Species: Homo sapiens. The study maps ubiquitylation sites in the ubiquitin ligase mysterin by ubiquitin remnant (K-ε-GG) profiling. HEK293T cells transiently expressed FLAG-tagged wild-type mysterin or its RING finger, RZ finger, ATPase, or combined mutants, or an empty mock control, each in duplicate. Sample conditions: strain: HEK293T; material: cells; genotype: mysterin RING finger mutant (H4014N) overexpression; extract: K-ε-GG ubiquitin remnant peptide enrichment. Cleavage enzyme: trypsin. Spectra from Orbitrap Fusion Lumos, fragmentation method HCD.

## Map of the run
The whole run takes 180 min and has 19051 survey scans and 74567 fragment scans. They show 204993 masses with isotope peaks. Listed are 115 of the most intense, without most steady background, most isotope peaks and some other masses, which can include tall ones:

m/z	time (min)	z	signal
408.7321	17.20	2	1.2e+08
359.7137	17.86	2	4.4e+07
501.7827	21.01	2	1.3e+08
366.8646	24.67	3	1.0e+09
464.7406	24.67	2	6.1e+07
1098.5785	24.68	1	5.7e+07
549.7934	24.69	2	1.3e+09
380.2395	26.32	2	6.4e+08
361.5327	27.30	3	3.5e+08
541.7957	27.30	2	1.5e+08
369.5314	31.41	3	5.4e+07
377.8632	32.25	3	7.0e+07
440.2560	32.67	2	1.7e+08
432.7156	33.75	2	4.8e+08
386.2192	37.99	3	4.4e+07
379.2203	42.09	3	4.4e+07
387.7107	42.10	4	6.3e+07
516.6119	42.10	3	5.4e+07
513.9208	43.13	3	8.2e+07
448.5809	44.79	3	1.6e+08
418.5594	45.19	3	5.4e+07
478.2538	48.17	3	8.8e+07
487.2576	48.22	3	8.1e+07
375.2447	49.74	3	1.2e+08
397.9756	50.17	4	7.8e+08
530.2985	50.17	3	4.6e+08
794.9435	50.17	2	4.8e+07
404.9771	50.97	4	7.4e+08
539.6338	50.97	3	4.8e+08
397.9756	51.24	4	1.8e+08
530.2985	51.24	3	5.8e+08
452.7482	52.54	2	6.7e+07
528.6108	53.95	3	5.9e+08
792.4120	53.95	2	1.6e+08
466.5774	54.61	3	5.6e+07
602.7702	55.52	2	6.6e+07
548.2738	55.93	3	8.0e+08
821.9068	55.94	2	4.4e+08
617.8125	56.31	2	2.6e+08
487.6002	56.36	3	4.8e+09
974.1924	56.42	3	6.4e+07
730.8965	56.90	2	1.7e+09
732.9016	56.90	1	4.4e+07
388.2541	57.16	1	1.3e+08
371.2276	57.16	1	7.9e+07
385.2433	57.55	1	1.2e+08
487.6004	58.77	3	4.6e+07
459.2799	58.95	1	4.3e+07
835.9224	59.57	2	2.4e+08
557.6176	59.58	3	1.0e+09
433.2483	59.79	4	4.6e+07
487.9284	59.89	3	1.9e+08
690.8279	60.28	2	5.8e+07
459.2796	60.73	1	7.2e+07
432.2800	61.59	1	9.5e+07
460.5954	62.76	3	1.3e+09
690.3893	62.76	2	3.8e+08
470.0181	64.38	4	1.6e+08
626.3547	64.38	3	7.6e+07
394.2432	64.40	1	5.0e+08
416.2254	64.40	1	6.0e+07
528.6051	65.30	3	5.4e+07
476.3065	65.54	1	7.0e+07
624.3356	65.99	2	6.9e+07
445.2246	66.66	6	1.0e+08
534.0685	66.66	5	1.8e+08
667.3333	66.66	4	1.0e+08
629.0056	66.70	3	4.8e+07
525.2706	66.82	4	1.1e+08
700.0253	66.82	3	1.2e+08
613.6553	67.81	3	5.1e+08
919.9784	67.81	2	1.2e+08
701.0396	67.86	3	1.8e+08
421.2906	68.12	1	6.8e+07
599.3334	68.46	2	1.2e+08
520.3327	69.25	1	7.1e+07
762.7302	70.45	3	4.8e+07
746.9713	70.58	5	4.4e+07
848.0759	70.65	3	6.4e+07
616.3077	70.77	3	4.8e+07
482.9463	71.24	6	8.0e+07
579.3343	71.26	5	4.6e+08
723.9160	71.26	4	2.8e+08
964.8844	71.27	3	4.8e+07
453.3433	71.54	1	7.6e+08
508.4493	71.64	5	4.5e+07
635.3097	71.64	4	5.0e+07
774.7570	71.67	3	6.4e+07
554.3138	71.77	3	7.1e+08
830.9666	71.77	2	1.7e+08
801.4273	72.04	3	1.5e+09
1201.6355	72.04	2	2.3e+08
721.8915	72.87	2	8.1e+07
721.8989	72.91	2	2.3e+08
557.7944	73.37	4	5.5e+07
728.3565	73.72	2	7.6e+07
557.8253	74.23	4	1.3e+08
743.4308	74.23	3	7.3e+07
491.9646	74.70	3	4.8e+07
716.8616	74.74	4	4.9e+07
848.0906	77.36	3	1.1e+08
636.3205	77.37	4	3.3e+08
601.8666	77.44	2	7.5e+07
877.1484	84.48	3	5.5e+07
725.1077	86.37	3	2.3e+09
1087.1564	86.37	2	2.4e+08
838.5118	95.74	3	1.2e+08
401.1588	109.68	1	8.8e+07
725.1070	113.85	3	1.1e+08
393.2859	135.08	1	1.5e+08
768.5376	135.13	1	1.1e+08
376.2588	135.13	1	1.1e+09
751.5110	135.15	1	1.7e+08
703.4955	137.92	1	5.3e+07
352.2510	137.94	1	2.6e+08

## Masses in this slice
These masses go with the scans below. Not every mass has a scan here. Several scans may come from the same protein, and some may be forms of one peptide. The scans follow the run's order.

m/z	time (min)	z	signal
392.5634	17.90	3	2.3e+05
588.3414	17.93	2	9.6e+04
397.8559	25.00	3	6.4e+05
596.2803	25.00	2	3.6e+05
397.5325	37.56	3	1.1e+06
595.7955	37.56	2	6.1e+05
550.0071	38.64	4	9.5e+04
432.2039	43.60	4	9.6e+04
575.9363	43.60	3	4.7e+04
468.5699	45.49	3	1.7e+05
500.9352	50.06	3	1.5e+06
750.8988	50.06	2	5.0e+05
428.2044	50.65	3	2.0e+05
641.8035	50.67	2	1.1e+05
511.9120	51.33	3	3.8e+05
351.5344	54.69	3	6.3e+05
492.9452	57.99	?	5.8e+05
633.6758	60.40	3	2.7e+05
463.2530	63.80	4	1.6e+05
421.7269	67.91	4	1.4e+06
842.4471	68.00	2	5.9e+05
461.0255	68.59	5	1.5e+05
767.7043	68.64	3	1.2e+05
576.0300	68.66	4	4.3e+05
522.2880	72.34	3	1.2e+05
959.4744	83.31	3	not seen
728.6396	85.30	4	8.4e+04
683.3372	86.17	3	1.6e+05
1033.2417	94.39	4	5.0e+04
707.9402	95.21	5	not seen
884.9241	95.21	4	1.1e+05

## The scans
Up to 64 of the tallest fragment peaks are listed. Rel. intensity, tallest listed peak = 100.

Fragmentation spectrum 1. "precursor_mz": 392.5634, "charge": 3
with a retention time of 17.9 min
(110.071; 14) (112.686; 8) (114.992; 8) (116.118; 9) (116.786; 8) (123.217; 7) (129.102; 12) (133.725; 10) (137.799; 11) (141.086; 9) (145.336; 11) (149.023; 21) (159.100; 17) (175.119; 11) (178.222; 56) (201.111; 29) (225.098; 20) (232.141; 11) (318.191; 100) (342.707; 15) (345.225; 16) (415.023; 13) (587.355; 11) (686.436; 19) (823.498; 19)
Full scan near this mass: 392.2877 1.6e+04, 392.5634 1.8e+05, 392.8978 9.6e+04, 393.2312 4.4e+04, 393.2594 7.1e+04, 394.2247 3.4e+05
Peak annotations:
175.119	y1
232.141	y2
345.225	y3
587.355	y4
686.436	y5
823.498	y6
110.071	imm. H
Likeliest peptide: KHSHVK[+114.0429]IGR (prob. 0.99)

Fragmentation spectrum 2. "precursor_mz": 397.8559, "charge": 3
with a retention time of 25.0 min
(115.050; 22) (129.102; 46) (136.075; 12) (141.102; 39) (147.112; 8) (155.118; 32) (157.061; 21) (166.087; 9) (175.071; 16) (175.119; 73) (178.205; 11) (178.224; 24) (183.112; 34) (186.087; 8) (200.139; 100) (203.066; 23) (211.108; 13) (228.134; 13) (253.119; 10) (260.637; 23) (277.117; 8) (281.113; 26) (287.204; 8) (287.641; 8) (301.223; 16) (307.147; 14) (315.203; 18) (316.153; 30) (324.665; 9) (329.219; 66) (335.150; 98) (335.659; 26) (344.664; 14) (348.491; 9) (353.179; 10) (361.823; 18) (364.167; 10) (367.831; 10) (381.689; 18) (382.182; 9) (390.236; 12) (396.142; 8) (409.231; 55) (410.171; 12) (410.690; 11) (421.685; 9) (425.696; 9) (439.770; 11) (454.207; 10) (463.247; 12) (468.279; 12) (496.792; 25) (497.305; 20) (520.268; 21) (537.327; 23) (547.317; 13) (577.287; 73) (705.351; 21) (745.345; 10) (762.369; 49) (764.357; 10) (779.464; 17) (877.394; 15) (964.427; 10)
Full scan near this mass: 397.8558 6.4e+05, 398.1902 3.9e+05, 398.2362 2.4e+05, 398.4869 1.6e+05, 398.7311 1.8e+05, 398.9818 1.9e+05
Peak annotations:
175.119	y1
335.150	y2
577.287	y3
705.351	y4
353.179	y4^2+
762.369	y5
381.689	y5^2+
877.394	y6
964.427	y7
228.134	b2
344.664	y4-NH3^2+
745.345	y5-NH3
211.108	b2-NH3
200.139	a2
316.153	int(LSD)
Likeliest peptide: NLSDGQK[+114.0429]C[+57.0215]R (prob. 0.99)

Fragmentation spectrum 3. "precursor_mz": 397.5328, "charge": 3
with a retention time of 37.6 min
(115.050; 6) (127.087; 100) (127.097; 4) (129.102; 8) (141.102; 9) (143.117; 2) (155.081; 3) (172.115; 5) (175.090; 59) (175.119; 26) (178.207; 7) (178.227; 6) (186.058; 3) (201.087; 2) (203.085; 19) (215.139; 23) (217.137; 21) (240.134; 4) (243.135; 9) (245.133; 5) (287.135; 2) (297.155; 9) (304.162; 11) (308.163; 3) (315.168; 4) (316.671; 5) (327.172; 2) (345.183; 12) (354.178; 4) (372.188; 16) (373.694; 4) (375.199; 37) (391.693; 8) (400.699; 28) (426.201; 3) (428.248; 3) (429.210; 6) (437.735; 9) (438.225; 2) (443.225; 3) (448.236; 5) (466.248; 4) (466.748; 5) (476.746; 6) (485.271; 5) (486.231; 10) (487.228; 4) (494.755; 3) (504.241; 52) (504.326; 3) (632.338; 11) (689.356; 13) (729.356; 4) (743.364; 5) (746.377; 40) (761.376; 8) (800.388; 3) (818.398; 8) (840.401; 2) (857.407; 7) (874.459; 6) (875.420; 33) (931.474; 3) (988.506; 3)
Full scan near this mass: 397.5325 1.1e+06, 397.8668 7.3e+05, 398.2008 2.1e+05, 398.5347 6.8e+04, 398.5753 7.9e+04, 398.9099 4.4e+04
Peak annotations:
175.119	y1
304.162	y2
375.199	y3
504.241	y4
746.377	y5
373.694	y5^2+
875.420	y6
988.506	y7
494.755	y7^2+
203.085	b2
287.135	y2-NH3
486.231	y4-H2O
729.356	y5-NH3
857.407	y6-H2O
429.210	y6-H2O^2+
175.090	a2
201.087	int(EA)
215.139	int(LE-CO)
217.137	int(ML-CO)
243.135	int(LE)
245.133	int(ML)
354.178	int(EK[+114.0429]-H2O)
372.188	int(EK[+114.0429])
443.225	int(K[+114.0429]EA)
485.271	int(LEK[+114.0429])
Likeliest peptide: AMLEK[+114.0429]EAER (prob. 0.99)

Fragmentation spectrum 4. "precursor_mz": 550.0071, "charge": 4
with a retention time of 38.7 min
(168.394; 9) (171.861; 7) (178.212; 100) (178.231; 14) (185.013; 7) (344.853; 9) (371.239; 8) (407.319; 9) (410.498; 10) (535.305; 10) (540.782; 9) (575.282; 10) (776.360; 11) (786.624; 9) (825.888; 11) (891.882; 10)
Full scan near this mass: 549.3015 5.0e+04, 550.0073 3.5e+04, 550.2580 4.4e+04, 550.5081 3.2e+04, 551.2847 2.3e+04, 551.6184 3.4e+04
Peak annotations:
371.239	y3
776.360	y11^2+
825.888	y12^2+
Likeliest peptide: LTSNMVC[+57.0215]K[+114.0429]HC[+57.0215]EHQSPVR (prob. 0.60)

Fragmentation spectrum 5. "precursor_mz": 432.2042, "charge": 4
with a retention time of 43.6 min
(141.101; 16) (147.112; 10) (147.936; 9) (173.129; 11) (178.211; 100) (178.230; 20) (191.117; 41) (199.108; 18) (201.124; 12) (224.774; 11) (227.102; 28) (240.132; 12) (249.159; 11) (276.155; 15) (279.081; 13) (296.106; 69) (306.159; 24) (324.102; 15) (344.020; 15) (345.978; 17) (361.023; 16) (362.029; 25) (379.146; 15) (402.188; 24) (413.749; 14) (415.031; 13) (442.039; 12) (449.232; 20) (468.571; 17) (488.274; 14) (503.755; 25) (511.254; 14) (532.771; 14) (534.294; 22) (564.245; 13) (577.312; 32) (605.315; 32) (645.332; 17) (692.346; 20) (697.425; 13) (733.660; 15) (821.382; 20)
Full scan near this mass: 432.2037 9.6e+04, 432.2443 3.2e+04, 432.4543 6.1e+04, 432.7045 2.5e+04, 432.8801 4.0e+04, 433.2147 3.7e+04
Peak annotations:
306.159	y2
564.245	y4
692.346	y5
821.382	y6
324.102	b2
402.188	y6-H2O^2+
296.106	a2
Likeliest peptide: C[+57.0215]YPEIK[+114.0429]EKEEMR (prob. 0.85)

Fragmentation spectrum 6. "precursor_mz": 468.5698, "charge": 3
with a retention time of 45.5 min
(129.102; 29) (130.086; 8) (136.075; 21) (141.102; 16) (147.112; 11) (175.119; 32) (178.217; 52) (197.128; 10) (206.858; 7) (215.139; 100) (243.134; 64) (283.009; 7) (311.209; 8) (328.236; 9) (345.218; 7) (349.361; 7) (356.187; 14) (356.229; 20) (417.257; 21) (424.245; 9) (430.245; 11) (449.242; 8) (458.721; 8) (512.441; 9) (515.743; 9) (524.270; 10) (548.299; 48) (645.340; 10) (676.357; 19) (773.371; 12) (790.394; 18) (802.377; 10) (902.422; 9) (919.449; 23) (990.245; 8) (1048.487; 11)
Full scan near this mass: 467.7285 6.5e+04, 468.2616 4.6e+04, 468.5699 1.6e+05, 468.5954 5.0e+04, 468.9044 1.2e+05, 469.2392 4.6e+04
Peak annotations:
175.119	y1
417.257	y2
548.299	y3
676.357	y4
790.394	y5
919.449	y6
1048.487	y7
243.134	b2
773.371	y5-NH3
902.422	y6-NH3
515.743	y7-H2O^2+
215.139	a2
Likeliest peptide: LELEENQMK[+114.0429]R (prob. 0.99)

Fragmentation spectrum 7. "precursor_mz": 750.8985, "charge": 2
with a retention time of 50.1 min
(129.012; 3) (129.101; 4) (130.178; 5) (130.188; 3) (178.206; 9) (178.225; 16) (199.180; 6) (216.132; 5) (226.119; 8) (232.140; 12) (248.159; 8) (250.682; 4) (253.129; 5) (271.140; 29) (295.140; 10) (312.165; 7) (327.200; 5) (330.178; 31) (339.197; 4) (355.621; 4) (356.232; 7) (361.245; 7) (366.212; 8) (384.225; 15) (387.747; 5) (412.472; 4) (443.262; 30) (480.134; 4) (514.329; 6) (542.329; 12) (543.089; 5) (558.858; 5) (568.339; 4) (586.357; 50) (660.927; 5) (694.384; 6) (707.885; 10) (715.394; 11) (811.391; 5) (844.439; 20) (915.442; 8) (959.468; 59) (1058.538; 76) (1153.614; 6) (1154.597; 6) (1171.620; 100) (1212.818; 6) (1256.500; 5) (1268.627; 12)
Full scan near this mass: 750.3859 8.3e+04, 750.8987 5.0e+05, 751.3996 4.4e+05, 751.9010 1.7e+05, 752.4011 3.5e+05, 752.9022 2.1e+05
Peak annotations:
248.159	y2
361.245	y3
586.357	y5
715.394	y6
844.439	y7
959.468	y8
1058.538	y9
1171.620	y10
330.178	b2
443.262	b3
542.329	b4
915.442	b7
129.101	y1-H2O
568.339	y5-H2O
1153.614	y10-H2O
1154.597	y10-NH3
312.165	b2-H2O
226.119	int(PQ)
Likeliest peptide: SK[+114.0429]LVDEEPQLTK (prob. 0.99)

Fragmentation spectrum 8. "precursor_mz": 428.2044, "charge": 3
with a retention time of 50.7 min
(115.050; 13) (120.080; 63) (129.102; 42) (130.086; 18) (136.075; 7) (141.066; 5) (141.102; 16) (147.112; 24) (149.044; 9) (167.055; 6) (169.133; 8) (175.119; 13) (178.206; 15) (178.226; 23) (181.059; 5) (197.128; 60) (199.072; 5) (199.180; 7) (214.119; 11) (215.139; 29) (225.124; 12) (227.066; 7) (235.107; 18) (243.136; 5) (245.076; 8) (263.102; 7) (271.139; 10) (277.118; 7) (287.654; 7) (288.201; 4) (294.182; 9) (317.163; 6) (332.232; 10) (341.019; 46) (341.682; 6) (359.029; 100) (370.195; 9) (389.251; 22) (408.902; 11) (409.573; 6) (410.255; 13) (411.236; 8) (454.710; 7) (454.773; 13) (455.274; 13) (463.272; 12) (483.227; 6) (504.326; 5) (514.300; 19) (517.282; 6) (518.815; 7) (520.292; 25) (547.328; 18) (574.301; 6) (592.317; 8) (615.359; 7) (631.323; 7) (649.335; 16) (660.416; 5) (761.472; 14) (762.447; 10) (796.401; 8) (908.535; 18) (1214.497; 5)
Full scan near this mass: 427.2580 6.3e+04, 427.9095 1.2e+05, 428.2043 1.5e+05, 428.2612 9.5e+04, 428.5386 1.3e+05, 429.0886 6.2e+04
Peak annotations:
147.112	y1
389.251	y2
520.292	y3
649.335	y4
796.401	y5
243.136	b2
129.102	y1-H2O
130.086	y1-NH3
631.323	y4-H2O
225.124	b2-H2O
215.139	a2
120.080	imm. F
Likeliest peptide: ELEDFEMK[+114.0429]K (prob. 0.99)

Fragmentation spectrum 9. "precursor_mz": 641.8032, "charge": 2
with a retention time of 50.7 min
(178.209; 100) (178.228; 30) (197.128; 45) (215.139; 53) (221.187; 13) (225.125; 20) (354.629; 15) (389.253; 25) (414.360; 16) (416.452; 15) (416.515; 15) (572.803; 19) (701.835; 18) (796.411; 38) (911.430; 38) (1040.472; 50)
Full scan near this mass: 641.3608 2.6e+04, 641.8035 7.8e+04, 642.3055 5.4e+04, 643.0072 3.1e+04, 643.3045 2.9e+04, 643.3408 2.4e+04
Peak annotations:
389.253	y2
796.411	y5
911.430	y6
1040.472	y7
225.125	b2-H2O
215.139	a2
Likeliest peptide: ELEDFEMK[+114.0429]K (prob. 0.90); alternatively ELEDFEMKK[+114.0429] (prob. 0.10)
These differ only in where the modification sits.

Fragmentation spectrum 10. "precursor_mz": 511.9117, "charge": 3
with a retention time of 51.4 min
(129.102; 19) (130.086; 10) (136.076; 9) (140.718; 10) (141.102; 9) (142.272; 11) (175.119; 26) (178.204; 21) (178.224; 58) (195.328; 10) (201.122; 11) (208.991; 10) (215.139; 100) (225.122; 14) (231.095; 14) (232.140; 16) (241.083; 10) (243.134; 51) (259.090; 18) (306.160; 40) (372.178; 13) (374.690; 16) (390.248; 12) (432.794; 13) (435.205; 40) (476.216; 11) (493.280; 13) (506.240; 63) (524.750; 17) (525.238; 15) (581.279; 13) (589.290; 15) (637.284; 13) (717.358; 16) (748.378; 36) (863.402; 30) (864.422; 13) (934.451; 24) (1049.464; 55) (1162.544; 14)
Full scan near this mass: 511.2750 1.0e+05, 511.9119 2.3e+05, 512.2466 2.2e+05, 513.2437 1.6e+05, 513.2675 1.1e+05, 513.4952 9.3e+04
Peak annotations:
175.119	y1
306.160	y2
435.205	y3
506.240	y4
748.378	y5
374.690	y5^2+
863.402	y6
934.451	y7
1049.464	y8
525.238	y8^2+
1162.544	y9
243.134	b2
372.178	b3
225.122	b2-H2O
215.139	a2
241.083	int(EE-H2O)
259.090	int(EE)
Likeliest peptide: LEELDADK[+114.0429]AEMR (prob. 0.99)

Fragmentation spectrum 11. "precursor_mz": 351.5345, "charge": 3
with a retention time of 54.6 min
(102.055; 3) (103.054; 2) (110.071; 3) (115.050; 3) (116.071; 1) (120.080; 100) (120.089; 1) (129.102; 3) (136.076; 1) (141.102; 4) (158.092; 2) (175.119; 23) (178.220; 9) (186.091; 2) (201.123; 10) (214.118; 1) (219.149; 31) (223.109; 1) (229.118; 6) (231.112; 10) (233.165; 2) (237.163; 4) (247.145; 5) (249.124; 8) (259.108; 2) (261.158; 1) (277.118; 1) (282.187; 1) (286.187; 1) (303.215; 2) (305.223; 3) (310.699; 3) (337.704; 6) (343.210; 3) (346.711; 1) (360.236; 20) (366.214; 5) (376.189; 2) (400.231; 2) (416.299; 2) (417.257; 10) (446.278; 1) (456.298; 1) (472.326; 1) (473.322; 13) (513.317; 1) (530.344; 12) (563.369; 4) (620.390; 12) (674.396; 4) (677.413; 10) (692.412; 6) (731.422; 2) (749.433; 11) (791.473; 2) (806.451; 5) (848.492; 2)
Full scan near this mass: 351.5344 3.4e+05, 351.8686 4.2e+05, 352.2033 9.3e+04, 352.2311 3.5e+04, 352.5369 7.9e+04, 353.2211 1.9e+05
Peak annotations:
175.119	y1
417.257	y2
530.344	y3
677.413	y4
806.451	y5
247.145	b2
376.189	b3
158.092	y1-NH3
400.231	y2-NH3
513.317	y3-NH3
219.149	a2
201.123	int(VE-CO)
229.118	int(VE)
233.165	int(FL-CO)
249.124	int(EF-CO)
259.108	int(EF-H2O)
261.158	int(FL)
277.118	int(EF)
102.055	imm. E
120.080	imm. F
Likeliest peptide: FVEFLK[+114.0429]R (prob. 0.99)

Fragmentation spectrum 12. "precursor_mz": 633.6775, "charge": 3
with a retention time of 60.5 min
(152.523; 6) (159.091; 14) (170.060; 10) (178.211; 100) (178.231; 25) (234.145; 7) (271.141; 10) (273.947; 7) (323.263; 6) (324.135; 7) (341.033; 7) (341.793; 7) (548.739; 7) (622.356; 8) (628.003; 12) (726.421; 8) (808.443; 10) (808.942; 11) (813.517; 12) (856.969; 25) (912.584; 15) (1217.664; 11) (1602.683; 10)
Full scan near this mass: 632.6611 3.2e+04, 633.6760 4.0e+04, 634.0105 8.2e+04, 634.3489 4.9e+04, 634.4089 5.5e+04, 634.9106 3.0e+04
Peak annotations:
234.145	y2
726.421	y5
1217.664	y9
808.443	y13^2+
856.969	y14^2+
628.003	precursor-NH3^3+
159.091	imm. W
808.942	y13^2+ isotope
Likeliest peptide: WPGDILAYKEHLK[+114.0429]SK (prob. 0.75); alternatively WPGDILAYK[+114.0429]EHLKSK (prob. 0.15)
These differ only in where the modification sits.

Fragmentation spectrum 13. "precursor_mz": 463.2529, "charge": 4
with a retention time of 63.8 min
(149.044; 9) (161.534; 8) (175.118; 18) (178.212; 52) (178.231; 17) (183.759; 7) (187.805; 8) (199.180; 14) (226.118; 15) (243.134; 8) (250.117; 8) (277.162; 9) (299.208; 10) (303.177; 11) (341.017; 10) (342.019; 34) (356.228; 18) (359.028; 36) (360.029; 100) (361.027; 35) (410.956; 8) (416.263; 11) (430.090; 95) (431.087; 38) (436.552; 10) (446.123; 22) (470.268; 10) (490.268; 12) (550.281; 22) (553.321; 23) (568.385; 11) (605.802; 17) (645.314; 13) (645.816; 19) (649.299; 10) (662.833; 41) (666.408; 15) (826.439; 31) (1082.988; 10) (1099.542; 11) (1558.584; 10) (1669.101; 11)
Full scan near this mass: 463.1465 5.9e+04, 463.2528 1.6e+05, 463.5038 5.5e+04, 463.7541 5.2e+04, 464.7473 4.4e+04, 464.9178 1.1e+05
Peak annotations:
175.118	y1
303.177	y2
416.263	y3
553.321	y4
277.162	y4^2+
666.408	y5
826.439	y6
470.268	y7^2+
1099.542	y8
550.281	y8^2+
662.833	y10^2+
605.802	y9-NH3^2+
Likeliest peptide: LGK[+114.0429]LPQC[+57.0215]LC[+57.0215]IHLQR (prob. 0.99)

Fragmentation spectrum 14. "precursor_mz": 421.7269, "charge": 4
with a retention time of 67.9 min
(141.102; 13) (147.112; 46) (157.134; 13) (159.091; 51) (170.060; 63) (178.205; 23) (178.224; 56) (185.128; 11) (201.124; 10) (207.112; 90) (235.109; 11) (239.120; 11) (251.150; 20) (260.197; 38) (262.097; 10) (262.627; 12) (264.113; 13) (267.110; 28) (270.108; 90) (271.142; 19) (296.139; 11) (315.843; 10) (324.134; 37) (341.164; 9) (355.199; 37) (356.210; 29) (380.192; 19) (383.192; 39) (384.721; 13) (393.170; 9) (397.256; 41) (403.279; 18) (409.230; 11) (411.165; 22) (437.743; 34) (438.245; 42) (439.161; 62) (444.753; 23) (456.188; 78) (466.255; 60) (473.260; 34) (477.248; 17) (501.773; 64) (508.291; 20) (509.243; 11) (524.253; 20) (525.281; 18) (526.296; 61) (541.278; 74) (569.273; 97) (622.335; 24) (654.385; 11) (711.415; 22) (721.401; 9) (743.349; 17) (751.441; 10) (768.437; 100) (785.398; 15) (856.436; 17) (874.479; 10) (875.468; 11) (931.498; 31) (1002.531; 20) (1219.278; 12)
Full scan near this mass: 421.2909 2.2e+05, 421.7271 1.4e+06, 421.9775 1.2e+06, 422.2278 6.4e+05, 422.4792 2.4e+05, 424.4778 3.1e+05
Peak annotations:
147.112	y1
260.197	y2
397.256	y3
526.296	y4
768.437	y5
384.721	y5^2+
931.498	y6
466.255	y6^2+
1002.531	y7
501.773	y7^2+
341.164	b3
456.188	b4
569.273	b5
508.291	y4-H2O
541.278	a5
270.108	int(PGD)
380.192	int(EHL)
383.192	int(PGDI)
477.248	int(AYK[+114.0429])
509.243	int(K[+114.0429]EH)
622.335	int(K[+114.0429]EHL)
159.091	imm. W
Likeliest peptide: WPGDILAYK[+114.0429]EHLK (prob. 0.99)

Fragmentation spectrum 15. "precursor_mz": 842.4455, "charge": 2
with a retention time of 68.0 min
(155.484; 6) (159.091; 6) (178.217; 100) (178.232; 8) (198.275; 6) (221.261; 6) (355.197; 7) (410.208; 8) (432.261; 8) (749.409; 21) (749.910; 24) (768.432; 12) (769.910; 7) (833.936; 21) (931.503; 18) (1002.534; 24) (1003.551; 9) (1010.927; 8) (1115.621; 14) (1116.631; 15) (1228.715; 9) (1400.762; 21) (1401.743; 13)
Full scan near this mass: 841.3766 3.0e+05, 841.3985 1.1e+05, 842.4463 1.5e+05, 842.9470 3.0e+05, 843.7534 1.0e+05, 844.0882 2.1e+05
The same neutral mass as scan 14, at another charge and at about the same time. The peaks in common include that scan's y5, y6 and y7.
Peak annotations:
768.432	y5
931.503	y6
1002.534	y7
1115.621	y8
1228.715	y9
1400.762	y11
749.409	y12^2+
833.936	precursor-NH3^2+
159.091	imm. W
749.910	y12^2+ isotope
1116.631	y8 isotope
Likeliest peptide: WPGDILAYK[+114.0429]EHLK (prob. 0.95)

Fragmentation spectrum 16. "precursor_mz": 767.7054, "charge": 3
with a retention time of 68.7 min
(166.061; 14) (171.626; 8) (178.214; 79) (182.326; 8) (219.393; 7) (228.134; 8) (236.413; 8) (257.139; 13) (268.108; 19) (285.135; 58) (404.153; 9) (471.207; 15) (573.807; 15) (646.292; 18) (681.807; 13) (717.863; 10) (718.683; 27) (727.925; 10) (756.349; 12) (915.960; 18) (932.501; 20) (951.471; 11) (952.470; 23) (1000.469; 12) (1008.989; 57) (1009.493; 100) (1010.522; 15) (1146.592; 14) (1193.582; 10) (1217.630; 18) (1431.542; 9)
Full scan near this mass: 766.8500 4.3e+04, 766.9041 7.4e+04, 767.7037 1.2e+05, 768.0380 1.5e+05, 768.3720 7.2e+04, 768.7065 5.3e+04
Peak annotations:
1146.592	y8
573.807	y8^2+
1217.630	y9
915.960	y14^2+
1008.989	y15^2+
718.683	y16^3+
285.135	b2
471.207	b3
1000.469	y15-NH3^2+
257.139	a2
1009.493	y15^2+ isotope
Likeliest peptide: FHWEQDQIAHMK[+114.0429]NYIAR (prob. 0.90)

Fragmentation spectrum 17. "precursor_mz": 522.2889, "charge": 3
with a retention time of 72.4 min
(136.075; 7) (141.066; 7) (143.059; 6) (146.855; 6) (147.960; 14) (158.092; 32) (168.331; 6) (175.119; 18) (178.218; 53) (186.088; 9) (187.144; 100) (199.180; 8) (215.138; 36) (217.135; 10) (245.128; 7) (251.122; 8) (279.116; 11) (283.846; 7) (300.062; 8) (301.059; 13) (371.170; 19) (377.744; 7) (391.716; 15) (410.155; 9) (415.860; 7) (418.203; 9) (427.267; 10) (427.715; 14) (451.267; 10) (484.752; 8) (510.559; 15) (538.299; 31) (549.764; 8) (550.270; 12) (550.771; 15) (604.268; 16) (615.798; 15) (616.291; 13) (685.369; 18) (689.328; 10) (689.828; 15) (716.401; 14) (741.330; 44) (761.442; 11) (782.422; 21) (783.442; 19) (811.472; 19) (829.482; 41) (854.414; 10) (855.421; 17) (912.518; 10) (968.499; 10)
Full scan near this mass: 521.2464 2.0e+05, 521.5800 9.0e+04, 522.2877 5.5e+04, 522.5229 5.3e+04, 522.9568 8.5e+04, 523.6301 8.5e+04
Peak annotations:
175.119	y1
451.267	y3
538.299	y4
685.369	y5
782.422	y6
391.716	y6^2+
427.267	b3
783.442	b6
158.092	y1-NH3
136.075	imm. Y
Likeliest peptide: LAK[+114.0429]LQDPFSLYR (prob. 0.99)
Likely interfering peptide: NAFMMLIHADQDR, 3+, precursor 521.25. Ions: b2 186.088, y3 418.203, y5 604.268, y6 741.330, y7 854.414

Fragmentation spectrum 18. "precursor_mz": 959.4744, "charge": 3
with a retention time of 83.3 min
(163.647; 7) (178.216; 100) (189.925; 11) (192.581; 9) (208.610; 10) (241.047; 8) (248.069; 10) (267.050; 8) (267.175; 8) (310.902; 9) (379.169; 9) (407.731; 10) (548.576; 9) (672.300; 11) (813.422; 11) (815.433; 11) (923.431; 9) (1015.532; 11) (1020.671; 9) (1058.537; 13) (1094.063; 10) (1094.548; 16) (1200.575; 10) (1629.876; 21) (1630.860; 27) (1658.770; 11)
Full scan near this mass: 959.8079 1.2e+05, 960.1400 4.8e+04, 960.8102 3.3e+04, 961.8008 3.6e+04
Peak annotations:
1629.876	y13
815.433	y13^2+
1058.537	y18^2+
1094.063	y19^2+
248.069	b2
923.431	b16^2+
672.300	b6-H2O
Likeliest peptide: SC[+57.0215]LETVASNPGMPVK[+114.0429]C[+57.0215]LTSNLLQSR (prob. 0.60)

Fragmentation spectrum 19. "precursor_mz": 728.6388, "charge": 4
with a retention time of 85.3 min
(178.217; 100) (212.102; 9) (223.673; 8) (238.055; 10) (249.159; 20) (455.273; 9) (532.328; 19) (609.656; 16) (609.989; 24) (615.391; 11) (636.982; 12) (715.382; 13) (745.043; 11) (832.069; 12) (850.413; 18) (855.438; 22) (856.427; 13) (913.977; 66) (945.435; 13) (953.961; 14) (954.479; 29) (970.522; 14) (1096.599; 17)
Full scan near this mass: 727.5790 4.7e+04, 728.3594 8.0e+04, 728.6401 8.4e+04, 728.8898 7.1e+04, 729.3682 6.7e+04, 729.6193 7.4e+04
Peak annotations:
1096.599	y9
913.977	y16^2+
609.656	y16^3+
970.522	y17^2+
212.102	b2
715.382	b6
855.438	b8-H2O
856.427	b8-NH3
609.989	y16^3+ isotope
Likeliest peptide: NPYLNLASVLPSVC[+57.0215]LSSPASK[+114.0429]TTLHK (prob. 0.60)

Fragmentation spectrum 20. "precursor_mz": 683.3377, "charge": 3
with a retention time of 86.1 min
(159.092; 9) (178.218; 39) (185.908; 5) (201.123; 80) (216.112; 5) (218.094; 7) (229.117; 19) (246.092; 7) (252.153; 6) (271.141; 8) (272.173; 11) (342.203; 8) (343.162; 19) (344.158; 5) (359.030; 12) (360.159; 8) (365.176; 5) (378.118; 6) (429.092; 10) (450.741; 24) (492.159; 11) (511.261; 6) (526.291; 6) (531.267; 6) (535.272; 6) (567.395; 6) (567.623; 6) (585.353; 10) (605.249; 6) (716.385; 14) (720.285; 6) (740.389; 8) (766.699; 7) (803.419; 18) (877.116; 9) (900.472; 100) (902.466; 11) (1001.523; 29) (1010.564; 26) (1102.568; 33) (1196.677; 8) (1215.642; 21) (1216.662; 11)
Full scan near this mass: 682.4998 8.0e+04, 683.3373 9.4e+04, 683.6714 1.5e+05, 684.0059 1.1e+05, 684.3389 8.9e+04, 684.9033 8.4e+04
Peak annotations:
272.173	y2
585.353	y4
716.385	y5
803.419	y6
900.472	y7
450.741	y7^2+
1001.523	y8
1102.568	y9
1215.642	y10
229.117	b2
343.162	b3
605.249	b5
201.123	a2
218.094	int(NM-CO)
246.092	int(NM)
342.203	int(DIL)
360.159	int(MDI)
378.118	int(MMD)
492.159	int(NMMD)
Likeliest peptide: DINMMDILTTPSMAK[+114.0429]PR (prob. 0.99)

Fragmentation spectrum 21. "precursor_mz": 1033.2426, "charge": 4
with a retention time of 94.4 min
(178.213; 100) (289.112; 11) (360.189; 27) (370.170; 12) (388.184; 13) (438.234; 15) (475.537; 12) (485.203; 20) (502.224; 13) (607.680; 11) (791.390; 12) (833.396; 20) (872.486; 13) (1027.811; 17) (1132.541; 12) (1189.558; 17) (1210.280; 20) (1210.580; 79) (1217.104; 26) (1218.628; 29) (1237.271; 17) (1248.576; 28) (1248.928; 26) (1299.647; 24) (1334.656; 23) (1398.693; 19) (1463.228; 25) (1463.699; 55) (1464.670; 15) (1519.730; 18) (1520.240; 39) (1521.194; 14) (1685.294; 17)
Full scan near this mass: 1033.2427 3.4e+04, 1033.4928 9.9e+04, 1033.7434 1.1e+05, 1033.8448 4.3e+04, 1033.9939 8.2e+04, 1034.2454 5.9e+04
Peak annotations:
438.234	y3
1217.104	y19^2+
1398.693	y22^2+
1519.730	y24^2+
289.112	b4
388.184	b5
502.224	b6
791.390	y6-NH3
370.170	b5-H2O
485.203	b6-NH3
360.189	a5
1520.240	y24^2+ isotope
Likeliest peptide: SGSGVNPYC[+57.0215]GLIEEAYGLDK[+114.0429]IEFLQSHENQEIYQK (prob. 0.60)

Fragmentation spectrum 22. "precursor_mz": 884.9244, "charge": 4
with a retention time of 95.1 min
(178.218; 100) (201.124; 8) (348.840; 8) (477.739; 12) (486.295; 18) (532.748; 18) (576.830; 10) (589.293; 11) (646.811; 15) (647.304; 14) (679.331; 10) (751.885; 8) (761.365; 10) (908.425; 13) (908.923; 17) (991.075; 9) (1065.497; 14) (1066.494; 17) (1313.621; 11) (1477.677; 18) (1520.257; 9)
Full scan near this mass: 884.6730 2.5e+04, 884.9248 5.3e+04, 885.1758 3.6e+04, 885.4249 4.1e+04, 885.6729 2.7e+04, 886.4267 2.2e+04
Peak annotations:
486.295	y4
1313.621	y9
908.425	y13^2+
679.331	b5
532.748	b8^2+
589.293	b9^2+
646.811	b10^2+
908.923	y13^2+ isotope
Likeliest peptide: YHQHLQEQLDLDLSPLEYMMK[+114.0429]C[+57.0215]YPEIK at M+1 (prob. 0.90)

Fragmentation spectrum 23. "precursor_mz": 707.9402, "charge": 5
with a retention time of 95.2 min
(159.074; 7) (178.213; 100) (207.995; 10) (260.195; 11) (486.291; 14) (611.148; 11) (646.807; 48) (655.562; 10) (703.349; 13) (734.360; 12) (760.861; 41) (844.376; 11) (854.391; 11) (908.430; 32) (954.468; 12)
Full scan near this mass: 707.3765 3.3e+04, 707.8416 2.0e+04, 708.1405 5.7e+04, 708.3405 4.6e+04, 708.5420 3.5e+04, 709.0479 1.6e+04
Peak annotations:
260.195	y2
486.291	y4
908.430	y13^2+
646.807	b10^2+
703.349	b11^2+
760.861	b12^2+
Likeliest peptide: YHQHLQEQLDLDLSPLEYMMK[+114.0429]C[+57.0215]YPEIK (prob. 0.60)

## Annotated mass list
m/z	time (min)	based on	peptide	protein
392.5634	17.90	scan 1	KHSHVK[+114.0429]IGR	ABCF2
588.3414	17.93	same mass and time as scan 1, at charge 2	KHSHVK[+114.0429]IGR	ABCF2
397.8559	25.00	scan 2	NLSDGQK[+114.0429]C[+57.0215]R	ABCF2
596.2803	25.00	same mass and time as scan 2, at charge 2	NLSDGQK[+114.0429]C[+57.0215]R	ABCF2
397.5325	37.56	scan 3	AMLEK[+114.0429]EAER	ABCF2
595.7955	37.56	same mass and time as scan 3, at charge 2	AMLEK[+114.0429]EAER	ABCF2
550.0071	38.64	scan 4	LTSNMVC[+57.0215]K[+114.0429]HC[+57.0215]EHQSPVR (uncertain)	USP30, if the peptide is right
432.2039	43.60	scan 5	C[+57.0215]YPEIK[+114.0429]EKEEMR	ABCF2
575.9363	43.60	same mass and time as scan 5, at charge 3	C[+57.0215]YPEIK[+114.0429]EKEEMR	ABCF2
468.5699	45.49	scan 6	LELEENQMK[+114.0429]R	ABCF2
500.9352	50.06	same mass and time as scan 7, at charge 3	SK[+114.0429]LVDEEPQLTK	ABCF2
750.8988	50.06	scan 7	SK[+114.0429]LVDEEPQLTK	ABCF2
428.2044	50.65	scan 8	ELEDFEMK[+114.0429]K	ABCF2
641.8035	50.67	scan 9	ELEDFEMK[+114.0429]K (site uncertain)	ABCF2
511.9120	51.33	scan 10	LEELDADK[+114.0429]AEMR	ABCF2
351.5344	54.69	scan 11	FVEFLK[+114.0429]R	KPNA6 (or a close relative)
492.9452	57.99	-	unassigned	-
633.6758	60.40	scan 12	WPGDILAYKEHLK[+114.0429]SK (site uncertain)	ABCF2
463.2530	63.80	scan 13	LGK[+114.0429]LPQC[+57.0215]LC[+57.0215]IHLQR	USP30
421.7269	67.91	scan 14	WPGDILAYK[+114.0429]EHLK	ABCF2
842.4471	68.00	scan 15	WPGDILAYK[+114.0429]EHLK	ABCF2
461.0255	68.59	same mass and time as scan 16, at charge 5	FHWEQDQIAHMK[+114.0429]NYIAR	ABCF2
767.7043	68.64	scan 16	FHWEQDQIAHMK[+114.0429]NYIAR	ABCF2
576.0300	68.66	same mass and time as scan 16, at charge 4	FHWEQDQIAHMK[+114.0429]NYIAR	ABCF2
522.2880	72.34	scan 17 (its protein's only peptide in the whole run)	LAK[+114.0429]LQDPFSLYR	SDHB (rests on one peptide)
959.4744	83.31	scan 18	SC[+57.0215]LETVASNPGMPVK[+114.0429]C[+57.0215]LTSNLLQSR (uncertain)	MASTL, if the peptide is right
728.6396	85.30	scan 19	NPYLNLASVLPSVC[+57.0215]LSSPASK[+114.0429]TTLHK (uncertain)	RAVER2, if the peptide is right
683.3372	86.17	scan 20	DINMMDILTTPSMAK[+114.0429]PR	MASTL
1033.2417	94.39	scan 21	SGSGVNPYC[+57.0215]GLIEEAYGLDK[+114.0429]IEFLQSHENQEIYQK (uncertain)	KPNA6, if the peptide is right
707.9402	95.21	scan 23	YHQHLQEQLDLDLSPLEYMMK[+114.0429]C[+57.0215]YPEIK (uncertain)	ABCF2, if the peptide is right
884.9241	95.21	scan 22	YHQHLQEQLDLDLSPLEYMMK[+114.0429]C[+57.0215]YPEIK at M+1	ABCF2

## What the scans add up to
- Scans 1, 2, 3, 5, 6, 7, 8, 9, 10, 12, 14, 15, 16 and 22: 12 peptides of ATP-binding cassette sub-family F member 2 (ABCF2, Q9UG63). These scans cover residues 59-67, 170-178, 196-207, 318-344, 456-497, 516-524 and 594-618 of its 623 residues. Scan 23 may belong here too.